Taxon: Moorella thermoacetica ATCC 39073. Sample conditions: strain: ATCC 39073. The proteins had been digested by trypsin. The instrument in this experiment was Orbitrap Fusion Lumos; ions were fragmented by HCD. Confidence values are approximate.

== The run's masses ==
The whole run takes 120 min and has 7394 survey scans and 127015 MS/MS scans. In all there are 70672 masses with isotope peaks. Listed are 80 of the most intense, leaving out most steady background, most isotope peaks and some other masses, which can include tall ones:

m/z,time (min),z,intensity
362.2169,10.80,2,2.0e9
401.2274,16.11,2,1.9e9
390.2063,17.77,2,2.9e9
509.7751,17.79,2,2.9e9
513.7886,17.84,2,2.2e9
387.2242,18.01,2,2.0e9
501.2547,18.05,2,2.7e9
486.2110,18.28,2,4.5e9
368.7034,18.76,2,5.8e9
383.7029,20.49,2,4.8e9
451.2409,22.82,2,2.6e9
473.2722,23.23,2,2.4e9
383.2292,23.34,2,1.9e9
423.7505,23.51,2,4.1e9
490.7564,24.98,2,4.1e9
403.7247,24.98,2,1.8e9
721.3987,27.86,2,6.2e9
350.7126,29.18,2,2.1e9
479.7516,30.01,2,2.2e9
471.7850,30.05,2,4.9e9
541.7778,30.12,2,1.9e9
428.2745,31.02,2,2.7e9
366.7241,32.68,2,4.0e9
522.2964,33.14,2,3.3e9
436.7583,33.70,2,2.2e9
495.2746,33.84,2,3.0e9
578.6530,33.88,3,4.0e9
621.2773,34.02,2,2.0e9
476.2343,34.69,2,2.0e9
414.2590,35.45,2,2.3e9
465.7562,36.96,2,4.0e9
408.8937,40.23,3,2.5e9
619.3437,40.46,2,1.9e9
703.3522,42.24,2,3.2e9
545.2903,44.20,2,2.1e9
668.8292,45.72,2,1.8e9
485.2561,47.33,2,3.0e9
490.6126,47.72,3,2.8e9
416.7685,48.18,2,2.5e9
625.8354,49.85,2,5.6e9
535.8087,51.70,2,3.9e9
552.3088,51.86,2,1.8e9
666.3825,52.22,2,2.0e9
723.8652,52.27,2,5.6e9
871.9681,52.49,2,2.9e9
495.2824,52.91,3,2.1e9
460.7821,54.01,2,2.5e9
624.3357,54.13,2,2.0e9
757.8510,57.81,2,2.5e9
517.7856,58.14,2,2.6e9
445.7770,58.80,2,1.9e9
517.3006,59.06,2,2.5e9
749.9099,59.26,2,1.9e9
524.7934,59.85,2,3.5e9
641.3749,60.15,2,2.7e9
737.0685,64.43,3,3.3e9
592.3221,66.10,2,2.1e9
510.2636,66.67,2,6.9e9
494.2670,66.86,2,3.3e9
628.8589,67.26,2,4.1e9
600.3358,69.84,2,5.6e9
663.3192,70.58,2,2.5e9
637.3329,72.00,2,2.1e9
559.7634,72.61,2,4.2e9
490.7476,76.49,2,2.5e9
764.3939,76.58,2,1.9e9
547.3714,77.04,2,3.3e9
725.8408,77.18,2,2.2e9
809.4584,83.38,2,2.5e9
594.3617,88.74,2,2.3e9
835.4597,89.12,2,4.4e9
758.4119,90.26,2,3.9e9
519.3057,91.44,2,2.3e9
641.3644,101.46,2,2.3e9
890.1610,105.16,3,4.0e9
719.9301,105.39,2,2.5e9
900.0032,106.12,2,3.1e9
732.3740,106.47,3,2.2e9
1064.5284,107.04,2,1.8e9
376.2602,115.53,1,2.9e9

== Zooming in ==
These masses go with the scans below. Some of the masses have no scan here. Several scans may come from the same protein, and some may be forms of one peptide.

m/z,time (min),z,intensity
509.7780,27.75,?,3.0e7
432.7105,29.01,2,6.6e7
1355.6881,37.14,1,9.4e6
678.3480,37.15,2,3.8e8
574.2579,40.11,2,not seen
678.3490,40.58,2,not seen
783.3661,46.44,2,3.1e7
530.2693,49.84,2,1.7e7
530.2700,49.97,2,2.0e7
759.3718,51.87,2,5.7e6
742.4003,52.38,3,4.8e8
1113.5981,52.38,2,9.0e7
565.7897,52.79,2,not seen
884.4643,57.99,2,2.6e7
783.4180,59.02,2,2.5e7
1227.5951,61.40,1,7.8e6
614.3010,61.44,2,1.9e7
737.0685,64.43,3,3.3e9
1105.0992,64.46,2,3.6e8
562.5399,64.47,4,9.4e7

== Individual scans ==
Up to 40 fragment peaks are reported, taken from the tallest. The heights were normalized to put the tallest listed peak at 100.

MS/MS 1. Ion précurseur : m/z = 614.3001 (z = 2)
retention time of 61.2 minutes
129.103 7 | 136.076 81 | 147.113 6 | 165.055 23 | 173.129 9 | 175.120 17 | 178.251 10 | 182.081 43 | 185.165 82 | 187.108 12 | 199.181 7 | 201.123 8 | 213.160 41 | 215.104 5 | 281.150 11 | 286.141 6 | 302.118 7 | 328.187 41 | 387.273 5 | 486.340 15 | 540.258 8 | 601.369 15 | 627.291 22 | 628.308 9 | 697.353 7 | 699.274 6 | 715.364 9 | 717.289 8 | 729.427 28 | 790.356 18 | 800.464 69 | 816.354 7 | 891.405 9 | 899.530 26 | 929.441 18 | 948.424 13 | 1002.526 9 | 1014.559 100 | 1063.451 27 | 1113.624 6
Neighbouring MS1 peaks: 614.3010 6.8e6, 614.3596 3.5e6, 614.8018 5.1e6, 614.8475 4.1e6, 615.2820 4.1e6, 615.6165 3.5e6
Peak assignments: 182.081 y1 +Y, 281.150 y2 +V, 213.160 b2 +IV, 715.364 b7, 697.353 b7-H2O, 929.441 b9-H2O, 185.165 a2, 286.141 internal-VEG, 136.076 immonium Y
Call: IVEGTQSMTVY (good, 90%)

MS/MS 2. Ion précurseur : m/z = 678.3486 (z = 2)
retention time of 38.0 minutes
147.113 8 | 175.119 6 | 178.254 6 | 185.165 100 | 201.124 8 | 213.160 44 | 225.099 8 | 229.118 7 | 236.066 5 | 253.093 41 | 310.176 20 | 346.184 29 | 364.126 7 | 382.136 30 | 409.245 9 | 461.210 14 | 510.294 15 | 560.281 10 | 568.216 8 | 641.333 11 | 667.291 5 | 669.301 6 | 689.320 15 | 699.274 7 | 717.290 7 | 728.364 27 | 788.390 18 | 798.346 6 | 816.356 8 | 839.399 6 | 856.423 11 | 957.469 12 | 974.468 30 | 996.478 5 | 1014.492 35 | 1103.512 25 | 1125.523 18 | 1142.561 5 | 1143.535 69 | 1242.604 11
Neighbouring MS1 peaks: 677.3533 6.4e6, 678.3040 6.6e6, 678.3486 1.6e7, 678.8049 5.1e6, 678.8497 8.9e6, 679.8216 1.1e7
Relative to scan 1, the neutral mass is about 128.10 Da heavier. Recurring here: that scan's b2. Shifted by that mass: that scan's y1 to 310.176 (y2 here), y2 to 409.245 (y3 here).
Peak assignments: 147.113 y1 +K, 310.176 y2 +Y, 409.245 y3 +V, 510.294 y4 +T, 641.333 y5 +M, 728.364 y6 +S, 856.423 y7 +Q, 957.469 y8 +T, 1014.492 y9 +G, 1143.535 y10 +E, 1242.604 y11 +V, 213.160 b2 +IV, 839.399 y7-NH3, 996.478 y9-H2O, 1125.523 y10-H2O, 185.165 a2, 201.124 internal-TV, 229.118 internal-VE
Call: IVEGTQSMTVYK (firm, 99%)

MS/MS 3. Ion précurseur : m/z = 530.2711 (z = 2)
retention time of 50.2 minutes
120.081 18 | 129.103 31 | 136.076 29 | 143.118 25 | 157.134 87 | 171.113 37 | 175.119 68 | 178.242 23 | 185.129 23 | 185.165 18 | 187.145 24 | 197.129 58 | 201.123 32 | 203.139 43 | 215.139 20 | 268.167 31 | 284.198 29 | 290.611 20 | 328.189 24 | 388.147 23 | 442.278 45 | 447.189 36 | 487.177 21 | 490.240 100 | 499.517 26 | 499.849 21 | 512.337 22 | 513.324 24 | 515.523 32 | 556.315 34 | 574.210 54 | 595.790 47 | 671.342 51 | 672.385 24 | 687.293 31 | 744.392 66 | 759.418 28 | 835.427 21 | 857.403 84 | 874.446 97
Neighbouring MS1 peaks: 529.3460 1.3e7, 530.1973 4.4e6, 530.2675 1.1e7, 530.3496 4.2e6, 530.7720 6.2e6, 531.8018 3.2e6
Peak assignments: 203.139 y2 +LA, 171.113 b2 +VA, 284.198 b3 +I, 556.315 b6 +SGQ, 671.342 b7 +D, 857.403 b9 +AD, 185.129 y2-H2O, 143.118 a2
Call: VAISGQDADLA (firm, 99%)

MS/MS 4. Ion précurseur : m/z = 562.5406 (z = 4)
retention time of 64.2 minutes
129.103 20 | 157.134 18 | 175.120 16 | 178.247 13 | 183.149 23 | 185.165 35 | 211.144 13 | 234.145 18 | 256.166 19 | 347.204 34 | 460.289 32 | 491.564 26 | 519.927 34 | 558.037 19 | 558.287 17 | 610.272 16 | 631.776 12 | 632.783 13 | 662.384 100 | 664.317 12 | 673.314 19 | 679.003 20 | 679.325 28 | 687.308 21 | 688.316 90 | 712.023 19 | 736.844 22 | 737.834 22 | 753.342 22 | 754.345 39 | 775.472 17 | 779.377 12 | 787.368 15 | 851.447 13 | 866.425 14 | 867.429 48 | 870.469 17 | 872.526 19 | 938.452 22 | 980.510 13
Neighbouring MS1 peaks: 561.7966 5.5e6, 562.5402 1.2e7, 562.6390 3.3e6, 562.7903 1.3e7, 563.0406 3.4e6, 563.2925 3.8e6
Peak assignments: 175.120 y1 +R, 347.204 y3 +AT, 460.289 y4 +L, 662.384 y6 +TT, 775.472 y7 +I, 872.526 y8 +P, 679.003 y18+++, 712.023 y19+++ +V, 688.316 b12++, 736.844 b13++ +P, 185.165 a2, 558.037 parent-H2O++++, 558.287 parent-NH3++++, 183.149 internal-PI-CO, 211.144 internal-PI
Call: IVEGTQSMTVYKPITTLATR + a calcium ion in place of two protons (+37.947 Da) (site open) (tentative, 40%)

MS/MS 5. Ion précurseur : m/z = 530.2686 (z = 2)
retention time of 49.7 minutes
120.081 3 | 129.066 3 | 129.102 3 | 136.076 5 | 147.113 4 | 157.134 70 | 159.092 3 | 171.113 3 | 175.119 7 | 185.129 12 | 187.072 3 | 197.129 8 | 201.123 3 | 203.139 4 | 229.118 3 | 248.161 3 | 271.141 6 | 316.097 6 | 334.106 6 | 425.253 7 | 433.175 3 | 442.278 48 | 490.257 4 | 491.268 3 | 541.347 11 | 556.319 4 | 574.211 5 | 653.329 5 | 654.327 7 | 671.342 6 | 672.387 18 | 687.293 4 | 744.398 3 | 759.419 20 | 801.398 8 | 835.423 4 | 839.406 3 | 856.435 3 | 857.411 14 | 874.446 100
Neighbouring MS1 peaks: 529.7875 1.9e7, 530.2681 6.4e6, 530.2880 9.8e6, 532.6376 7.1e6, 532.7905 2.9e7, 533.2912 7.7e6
The same precursor as scan 3 and at about the same time. Shared peaks include that scan's b2, b6, b7, b9 and y2.
Peak assignments: 203.139 y2 +LA, 171.113 b2 +VA, 556.319 b6, 671.342 b7 +D, 857.411 b9 +AD, 185.129 y2-H2O, 653.329 b7-H2O, 654.327 b7-NH3, 839.406 b9-H2O
Call: VAISGQDADLA (fair, 75%)

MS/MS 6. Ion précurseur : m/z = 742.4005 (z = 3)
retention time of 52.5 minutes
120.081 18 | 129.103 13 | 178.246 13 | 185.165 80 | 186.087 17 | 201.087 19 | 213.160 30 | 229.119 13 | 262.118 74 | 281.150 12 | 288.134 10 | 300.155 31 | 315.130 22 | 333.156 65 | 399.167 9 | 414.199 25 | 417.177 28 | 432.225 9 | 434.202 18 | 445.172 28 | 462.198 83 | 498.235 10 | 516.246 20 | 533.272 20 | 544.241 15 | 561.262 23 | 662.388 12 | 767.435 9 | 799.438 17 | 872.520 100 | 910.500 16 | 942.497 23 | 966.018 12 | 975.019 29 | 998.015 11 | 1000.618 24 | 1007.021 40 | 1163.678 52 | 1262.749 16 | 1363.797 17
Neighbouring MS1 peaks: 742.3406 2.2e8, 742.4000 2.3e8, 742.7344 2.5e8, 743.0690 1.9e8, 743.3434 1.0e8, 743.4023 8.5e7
Peak assignments: 662.388 y6, 872.520 y8 +PI, 1000.618 y9 +K, 1163.678 y10 +Y, 1262.749 y11 +V, 1363.797 y12 +T, 799.438 y14++ +SM[Oxidation], 942.497 y17++ +GTQ, 1007.021 y18++ +E, 213.160 b2 +IV, 767.435 y14-CH4SO++, 910.500 y17-CH4SO++, 975.019 y18-CH4SO++, 998.015 y18-H2O++, 185.165 a2
Call: IVEGTQSM[Oxidation]TVYKPITTLATR (good, 90%)

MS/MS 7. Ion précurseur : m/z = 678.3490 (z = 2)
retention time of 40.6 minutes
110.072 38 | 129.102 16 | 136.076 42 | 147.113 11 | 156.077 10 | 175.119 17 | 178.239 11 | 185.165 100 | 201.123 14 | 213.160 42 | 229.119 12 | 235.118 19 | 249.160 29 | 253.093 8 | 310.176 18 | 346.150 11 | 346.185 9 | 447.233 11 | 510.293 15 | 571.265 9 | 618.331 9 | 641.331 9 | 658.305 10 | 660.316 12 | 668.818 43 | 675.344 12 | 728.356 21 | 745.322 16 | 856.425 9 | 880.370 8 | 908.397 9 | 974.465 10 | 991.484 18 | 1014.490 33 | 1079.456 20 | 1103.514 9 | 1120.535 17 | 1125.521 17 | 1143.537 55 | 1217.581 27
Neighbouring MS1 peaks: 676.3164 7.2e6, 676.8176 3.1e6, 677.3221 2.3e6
The same precursor as scan 2, but 3 min later. Shared peaks include scan 2's b2, y1, y2, y4, y5, y7, y9 and y10.
Peak assignments: 147.113 y1 +K, 310.176 y2 +Y, 510.293 y4 +TV, 641.331 y5 +M, 856.425 y7 +QS, 1014.490 y9 +GT, 1143.537 y10 +E, 213.160 b2 +IV, 129.102 y1-H2O, 1125.521 y10-H2O, 185.165 a2, 201.123 internal-TV, 229.119 internal-VE, 136.076 immonium Y
Call: IVEGTQSMTVYK (firm, 99%)

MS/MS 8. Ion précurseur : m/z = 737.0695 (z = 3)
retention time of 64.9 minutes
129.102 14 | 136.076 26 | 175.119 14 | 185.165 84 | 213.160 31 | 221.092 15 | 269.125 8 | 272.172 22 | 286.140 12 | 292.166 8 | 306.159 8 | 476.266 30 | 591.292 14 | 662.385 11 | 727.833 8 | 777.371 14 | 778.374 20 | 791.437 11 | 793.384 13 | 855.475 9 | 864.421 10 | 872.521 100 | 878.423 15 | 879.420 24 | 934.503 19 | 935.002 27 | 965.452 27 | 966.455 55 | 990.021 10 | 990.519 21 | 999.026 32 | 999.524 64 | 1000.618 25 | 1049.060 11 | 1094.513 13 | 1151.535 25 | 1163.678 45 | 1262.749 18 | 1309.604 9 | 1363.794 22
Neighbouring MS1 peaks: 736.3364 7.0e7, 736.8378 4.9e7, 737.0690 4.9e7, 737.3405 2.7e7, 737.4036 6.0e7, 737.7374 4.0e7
Relative to scan 6, the neutral mass is about 15.99 Da lighter. Shared peaks include that scan's b2, y6, y8, y9, y10, y11 and y12. Shifted by that mass, divided by the ion's charge: scan 6's y14++ to 791.437, y17++ to 934.503, y18++ to 999.026.
Peak assignments: 175.119 y1 +R, 662.385 y6, 872.521 y8 +PI, 1000.618 y9 +K, 1163.678 y10 +Y, 1262.749 y11 +V, 1363.794 y12 +T, 791.437 y14++ +SM, 855.475 y15++ +Q, 934.503 y17++ +GT, 999.026 y18++ +E, 213.160 b2 +IV, 990.021 y18-H2O++, 990.519 y18-NH3++, 185.165 a2, 286.140 internal-VEG, 292.166 internal-YK, 136.076 immonium Y, 935.002 y17++ M+1, 999.524 y18++ M+1
Call: IVEGTQSMTVYKPITTLATR (firm, 99%)
Probable co-eluting peptide: YGTGQSTWDGIMR, charge 2, m/z 736.34; its peaks: 221.092 b2, 306.159 y2, 476.266 y4, 591.292 y5, 777.371 y6, 878.423 y7, 965.452 y8

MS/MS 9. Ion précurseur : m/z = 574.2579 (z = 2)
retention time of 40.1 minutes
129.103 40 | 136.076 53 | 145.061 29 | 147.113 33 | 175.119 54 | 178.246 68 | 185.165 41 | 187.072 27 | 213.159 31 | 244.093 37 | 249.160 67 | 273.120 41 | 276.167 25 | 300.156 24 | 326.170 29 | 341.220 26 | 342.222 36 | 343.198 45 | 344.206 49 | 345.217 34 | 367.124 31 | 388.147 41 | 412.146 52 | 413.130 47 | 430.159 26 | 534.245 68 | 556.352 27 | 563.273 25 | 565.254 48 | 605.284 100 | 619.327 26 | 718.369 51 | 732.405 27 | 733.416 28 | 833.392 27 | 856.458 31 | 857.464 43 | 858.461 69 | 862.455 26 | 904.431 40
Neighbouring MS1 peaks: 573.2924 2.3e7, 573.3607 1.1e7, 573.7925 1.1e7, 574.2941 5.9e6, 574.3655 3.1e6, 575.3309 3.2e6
Peak assignments: 175.119 y1 +R, 534.245 y4 +AC[Carbamidomethyl]Q, 605.284 y5 +A, 718.369 y6 +L, 833.392 y7 +D, 904.431 y8 +A, 244.093 b2 +QD, 430.159 b4 +AD, 412.146 b4-H2O, 413.130 b4-NH3, 565.254 parent-H2O++, 300.156 internal-ADL
Call: QDADLAAC[Carbamidomethyl]QR (good, 90%)

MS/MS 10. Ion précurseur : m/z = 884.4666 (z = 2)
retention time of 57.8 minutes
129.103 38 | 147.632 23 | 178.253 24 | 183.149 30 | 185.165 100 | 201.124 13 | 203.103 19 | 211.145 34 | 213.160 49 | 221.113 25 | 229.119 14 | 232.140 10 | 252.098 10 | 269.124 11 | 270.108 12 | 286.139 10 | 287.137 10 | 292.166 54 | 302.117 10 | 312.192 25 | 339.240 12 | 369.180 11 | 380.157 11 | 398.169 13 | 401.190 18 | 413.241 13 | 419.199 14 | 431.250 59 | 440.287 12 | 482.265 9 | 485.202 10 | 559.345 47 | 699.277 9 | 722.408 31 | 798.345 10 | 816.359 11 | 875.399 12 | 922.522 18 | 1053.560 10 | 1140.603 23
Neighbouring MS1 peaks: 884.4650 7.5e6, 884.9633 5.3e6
Against scan 7, the neutral mass is about 412.24 Da heavier. The peaks in common include that scan's b2. Moved by the same mass: scan 7's y1 to 559.345 (y5 here), y2 to 722.408 (y6 here), y4 to 922.522 (y8 here), y5 to 1053.560 (y9 here).
Peak assignments: 221.113 y2 +TT, 431.250 y4 +PI, 559.345 y5 +K, 722.408 y6 +Y, 922.522 y8 +TV, 1053.560 y9 +M, 1140.603 y10 +S, 213.160 b2 +IV, 203.103 y2-H2O, 413.241 y4-H2O, 482.265 b5-H2O, 185.165 a2, 183.149 internal-PI-CO, 201.124 internal-TV, 211.145 internal-PI, 229.119 internal-VE, 269.124 internal-GTQ-H2O, 286.139 internal-VEG, 287.137 internal-GTQ, 292.166 internal-YK, 312.192 internal-PIT, 339.240 internal-KPI, 419.199 internal-SMTV, 440.287 internal-KPIT
Call: IVEGTQSMTVYKPITT (firm, 99%)

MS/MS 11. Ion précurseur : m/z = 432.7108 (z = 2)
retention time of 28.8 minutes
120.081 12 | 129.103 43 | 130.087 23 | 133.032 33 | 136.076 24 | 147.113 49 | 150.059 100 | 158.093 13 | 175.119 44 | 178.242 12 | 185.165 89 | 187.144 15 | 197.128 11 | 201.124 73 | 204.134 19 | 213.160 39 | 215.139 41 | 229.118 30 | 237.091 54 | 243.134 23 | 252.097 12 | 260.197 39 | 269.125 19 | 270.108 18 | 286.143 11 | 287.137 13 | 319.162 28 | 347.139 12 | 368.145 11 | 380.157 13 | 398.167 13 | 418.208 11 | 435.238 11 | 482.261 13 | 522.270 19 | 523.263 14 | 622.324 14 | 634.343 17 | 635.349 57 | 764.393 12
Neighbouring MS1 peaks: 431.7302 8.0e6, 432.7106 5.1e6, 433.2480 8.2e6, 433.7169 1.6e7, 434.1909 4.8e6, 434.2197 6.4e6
Peak assignments: 150.059 y1 +M, 237.091 y2 +S, 213.160 b2 +IV, 347.139 y3-H2O, 482.261 b5-H2O, 185.165 a2, 269.125 internal-GTQ-H2O, 287.137 internal-GTQ
Call: IVEGTQSM (speculative, 35%)

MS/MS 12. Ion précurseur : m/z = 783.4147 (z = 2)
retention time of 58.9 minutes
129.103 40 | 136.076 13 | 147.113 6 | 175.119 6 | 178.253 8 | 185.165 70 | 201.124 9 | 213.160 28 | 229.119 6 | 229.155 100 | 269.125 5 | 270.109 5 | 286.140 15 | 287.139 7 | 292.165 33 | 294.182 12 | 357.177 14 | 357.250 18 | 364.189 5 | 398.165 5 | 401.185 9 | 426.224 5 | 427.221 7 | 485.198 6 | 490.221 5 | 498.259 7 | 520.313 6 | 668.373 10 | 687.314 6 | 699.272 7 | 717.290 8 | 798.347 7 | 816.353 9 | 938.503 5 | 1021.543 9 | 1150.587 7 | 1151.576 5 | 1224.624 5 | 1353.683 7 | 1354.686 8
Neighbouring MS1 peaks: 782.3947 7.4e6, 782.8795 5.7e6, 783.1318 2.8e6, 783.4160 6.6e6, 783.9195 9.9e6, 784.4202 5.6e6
Relative to scan 10, the neutral mass is about 202.10 Da lighter. The peaks in common include that scan's b2. Moved by the same mass: scan 10's y5 to 357.250 (y3 here), y6 to 520.313 (y4 here), y10 to 938.503 (y8 here).
Peak assignments: 229.155 y2 +PI, 357.250 y3 +K, 520.313 y4 +Y, 938.503 y8, 1224.624 y11 +GTQ, 1353.683 y12 +E, 213.160 b2 +IV, 1150.587 y10-NH3, 185.165 a2, 201.124 internal-TV, 229.119 internal-VE, 286.140 internal-VEG, 292.165 internal-YK, 364.189 internal-TVY, 136.076 immonium Y, 1354.686 y12 M+1
Call: IVEGTQSMTVYKPI (good, 90%)

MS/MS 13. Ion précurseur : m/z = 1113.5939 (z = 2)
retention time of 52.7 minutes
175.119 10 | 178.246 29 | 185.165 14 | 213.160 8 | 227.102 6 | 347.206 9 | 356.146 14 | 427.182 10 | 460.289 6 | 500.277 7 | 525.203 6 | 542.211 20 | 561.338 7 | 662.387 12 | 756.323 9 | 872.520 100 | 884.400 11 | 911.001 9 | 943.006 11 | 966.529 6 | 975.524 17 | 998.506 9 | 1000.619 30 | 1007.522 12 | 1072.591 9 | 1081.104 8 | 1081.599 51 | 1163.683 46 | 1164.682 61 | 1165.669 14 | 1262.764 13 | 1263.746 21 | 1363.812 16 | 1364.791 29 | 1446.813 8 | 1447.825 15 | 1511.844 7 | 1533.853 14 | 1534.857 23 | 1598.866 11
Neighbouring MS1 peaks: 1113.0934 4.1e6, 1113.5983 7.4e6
Against scan 6, the neutral mass is about 0.99 Da heavier. Shared peaks include scan 6's b2, y6, y8, y9, y10, y11 and y12. Moved by the same mass, divided by the ion's charge: scan 6's y17++ to 943.006, y18++ to 1007.522.
Peak assignments: 175.119 y1 +R, 347.206 y3 +AT, 460.289 y4 +L, 561.338 y5 +T, 662.387 y6 +T, 872.520 y8 +PI, 1000.619 y9 +K, 1163.683 y10 +Y, 1262.764 y11 +V, 1363.812 y12 +T, 943.006 y17++, 1007.522 y18++ +E, 213.160 b2 +IV, 500.277 b5 +EGT, 911.001 y17-CH4SO++, 975.524 y18-CH4SO++, 998.506 y18-H2O++, 185.165 a2, 1081.599 parent-CH4SO++, 1164.682 y10 M+1
Call: IVEGTQ[Deamidated]SM[Oxidation]TVYKPITTLATR (tentative, 55%); or IVEGTQSM[Oxidation]TVYKPITTLATR selected as M+1 (speculative, 30%)

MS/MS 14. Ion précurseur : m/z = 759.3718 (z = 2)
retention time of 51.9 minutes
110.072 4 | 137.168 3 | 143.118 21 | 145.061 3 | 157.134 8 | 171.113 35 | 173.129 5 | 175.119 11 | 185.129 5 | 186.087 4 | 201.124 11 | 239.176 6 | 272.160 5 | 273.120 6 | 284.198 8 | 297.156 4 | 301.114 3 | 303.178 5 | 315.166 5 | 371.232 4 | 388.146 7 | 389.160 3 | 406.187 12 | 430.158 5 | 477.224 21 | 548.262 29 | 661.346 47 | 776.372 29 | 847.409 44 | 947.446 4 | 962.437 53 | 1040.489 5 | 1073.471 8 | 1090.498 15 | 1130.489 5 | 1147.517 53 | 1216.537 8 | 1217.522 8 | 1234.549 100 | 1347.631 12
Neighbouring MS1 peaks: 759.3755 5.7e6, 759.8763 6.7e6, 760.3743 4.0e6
Relative to scan 3, this peptide measures about 458.20 Da heavier. The peaks in common include that scan's b2 and b3. Moved by the same mass: scan 3's y2 to 661.346 (y6 here).
Peak assignments: 175.119 y1 +R, 303.178 y2 +Q, 406.187 y3 +C, 477.224 y4 +A, 548.262 y5 +A, 661.346 y6 +L, 776.372 y7 +D, 847.409 y8 +A, 962.437 y9 +D, 1090.498 y10 +Q, 1147.517 y11 +G, 1234.549 y12 +S, 1347.631 y13 +I, 171.113 b2 +VA, 284.198 b3 +I, 371.232 b4 +S, 389.160 y3-NH3, 1073.471 y10-NH3, 1130.489 y11-NH3, 1216.537 y12-H2O, 1217.522 y12-NH3, 143.118 a2, 145.061 internal-SG, 157.134 internal-AI-CO, 173.129 internal-IS-CO, 185.129 internal-AI, 186.087 internal-GQ, 201.124 internal-IS, 272.160 internal-AIS, 273.120 internal-SGQ, 301.114 internal-GQD, 388.146 internal-SGQD, 430.158 internal-QDAD
Call: VAISGQDADLAACQR (firm, 99%)

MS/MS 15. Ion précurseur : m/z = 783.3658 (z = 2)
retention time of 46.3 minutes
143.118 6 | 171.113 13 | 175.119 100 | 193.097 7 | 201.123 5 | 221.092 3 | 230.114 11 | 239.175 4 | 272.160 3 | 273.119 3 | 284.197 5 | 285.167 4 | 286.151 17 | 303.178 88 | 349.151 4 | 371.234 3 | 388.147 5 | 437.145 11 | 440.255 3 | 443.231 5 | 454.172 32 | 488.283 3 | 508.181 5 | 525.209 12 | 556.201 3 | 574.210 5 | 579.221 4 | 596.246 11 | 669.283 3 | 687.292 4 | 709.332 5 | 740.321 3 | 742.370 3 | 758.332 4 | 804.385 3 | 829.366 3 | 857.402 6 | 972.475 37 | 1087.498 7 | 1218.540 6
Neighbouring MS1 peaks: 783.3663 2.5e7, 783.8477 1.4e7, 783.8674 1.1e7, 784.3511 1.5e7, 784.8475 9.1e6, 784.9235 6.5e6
Compared with scan 14, this peptide measures about 47.99 Da heavier. Shared peaks include that scan's b2, b3, y1 and y2. Shifted by that mass: scan 14's y3 to 454.172, y4 to 525.209, y5 to 596.246, y6 to 709.332.
Peak assignments: 175.119 y1 +R, 303.178 y2 +Q, 454.172 y3 +C[Trioxidation], 525.209 y4 +A, 596.246 y5 +A, 709.332 y6 +L, 171.113 b2 +VA, 284.197 b3 +I, 742.370 b8, 857.402 b9 +D, 285.167 y2-H2O, 286.151 y2-NH3, 437.145 y3-NH3, 508.181 y4-NH3, 579.221 y5-NH3, 143.118 a2, 201.123 internal-IS, 272.160 internal-AIS, 273.119 internal-SGQ, 388.147 internal-SGQD
Call: VAISGQDADLAAC[Trioxidation]QR (good, 90%)

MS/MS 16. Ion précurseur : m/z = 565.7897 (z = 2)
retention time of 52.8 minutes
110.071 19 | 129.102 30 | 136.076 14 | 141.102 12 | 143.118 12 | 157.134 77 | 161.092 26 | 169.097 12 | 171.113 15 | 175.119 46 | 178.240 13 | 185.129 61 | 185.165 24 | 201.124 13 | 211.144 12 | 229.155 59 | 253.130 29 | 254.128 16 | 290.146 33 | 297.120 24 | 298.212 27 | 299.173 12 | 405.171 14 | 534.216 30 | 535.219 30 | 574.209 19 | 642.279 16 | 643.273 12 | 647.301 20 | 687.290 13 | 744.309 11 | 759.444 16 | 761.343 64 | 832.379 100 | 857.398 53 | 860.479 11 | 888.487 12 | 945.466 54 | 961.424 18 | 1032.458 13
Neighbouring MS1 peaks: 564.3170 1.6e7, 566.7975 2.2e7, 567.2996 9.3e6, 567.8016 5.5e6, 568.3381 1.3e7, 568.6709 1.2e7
Relative to scan 15, the neutral mass is about 435.15 Da lighter. The peaks in common include that scan's b2 and b9. Moved by the same mass: that scan's y5 to 161.092 (y2 here).
Peak assignments: 161.092 y2 +AA, 171.113 b2 +VA, 857.398 b9, 143.118 a2
Call: VAISGQDADLAA (fair, 70%)

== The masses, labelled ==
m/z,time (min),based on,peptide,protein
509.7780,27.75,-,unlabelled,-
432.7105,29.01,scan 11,IVEGTQSM (only a guess),"D-xylose-binding periplasmic protein (Q2RGX1), if the peptide is right"
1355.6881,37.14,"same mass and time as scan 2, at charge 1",IVEGTQSMTVYK,D-xylose-binding periplasmic protein (Q2RGX1)
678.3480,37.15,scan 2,IVEGTQSMTVYK,D-xylose-binding periplasmic protein (Q2RGX1)
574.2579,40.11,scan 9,QDADLAAC[Carbamidomethyl]QR,D-xylose-binding periplasmic protein (Q2RGX1)
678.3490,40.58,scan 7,IVEGTQSMTVYK,D-xylose-binding periplasmic protein (Q2RGX1)
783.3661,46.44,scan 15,VAISGQDADLAAC[Trioxidation]QR,D-xylose-binding periplasmic protein (Q2RGX1)
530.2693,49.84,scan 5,VAISGQDADLA (uncertain),"D-xylose-binding periplasmic protein (Q2RGX1), if the peptide is right"
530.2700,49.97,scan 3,VAISGQDADLA,D-xylose-binding periplasmic protein (Q2RGX1)
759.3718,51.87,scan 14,VAISGQDADLAACQR,D-xylose-binding periplasmic protein (Q2RGX1)
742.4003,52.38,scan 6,IVEGTQSM[Oxidation]TVYKPITTLATR,D-xylose-binding periplasmic protein (Q2RGX1)
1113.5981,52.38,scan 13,IVEGTQ[Deamidated]SM[Oxidation]TVYKPITTLATR (uncertain),D-xylose-binding periplasmic protein (Q2RGX1)
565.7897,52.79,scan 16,VAISGQDADLAA (uncertain),"D-xylose-binding periplasmic protein (Q2RGX1), if the peptide is right"
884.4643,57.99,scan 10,IVEGTQSMTVYKPITT,D-xylose-binding periplasmic protein (Q2RGX1)
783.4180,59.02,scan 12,IVEGTQSMTVYKPI,D-xylose-binding periplasmic protein (Q2RGX1)
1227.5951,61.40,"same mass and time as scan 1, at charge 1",IVEGTQSMTVY,D-xylose-binding periplasmic protein (Q2RGX1)
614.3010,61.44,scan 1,IVEGTQSMTVY,D-xylose-binding periplasmic protein (Q2RGX1)
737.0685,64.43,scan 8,IVEGTQSMTVYKPITTLATR,D-xylose-binding periplasmic protein (Q2RGX1)
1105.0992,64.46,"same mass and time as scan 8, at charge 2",IVEGTQSMTVYKPITTLATR,D-xylose-binding periplasmic protein (Q2RGX1)
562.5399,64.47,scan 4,"IVEGTQSMTVYKPITTLATR, carrying a calcium ion in place of two protons (+37.947 Da) at an undetermined site (only a guess)","D-xylose-binding periplasmic protein (Q2RGX1), if the peptide is right"

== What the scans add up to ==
- Scans 1, 2, 3, 6, 7, 8, 9, 10, 12, 13, 14 and 15: 8 peptides of D-xylose-binding periplasmic protein (Moth_2022, Q2RGX1). These scans cover residues 262-296 of its 381 residues. Scans 4, 5, 11 and 16 may belong here too.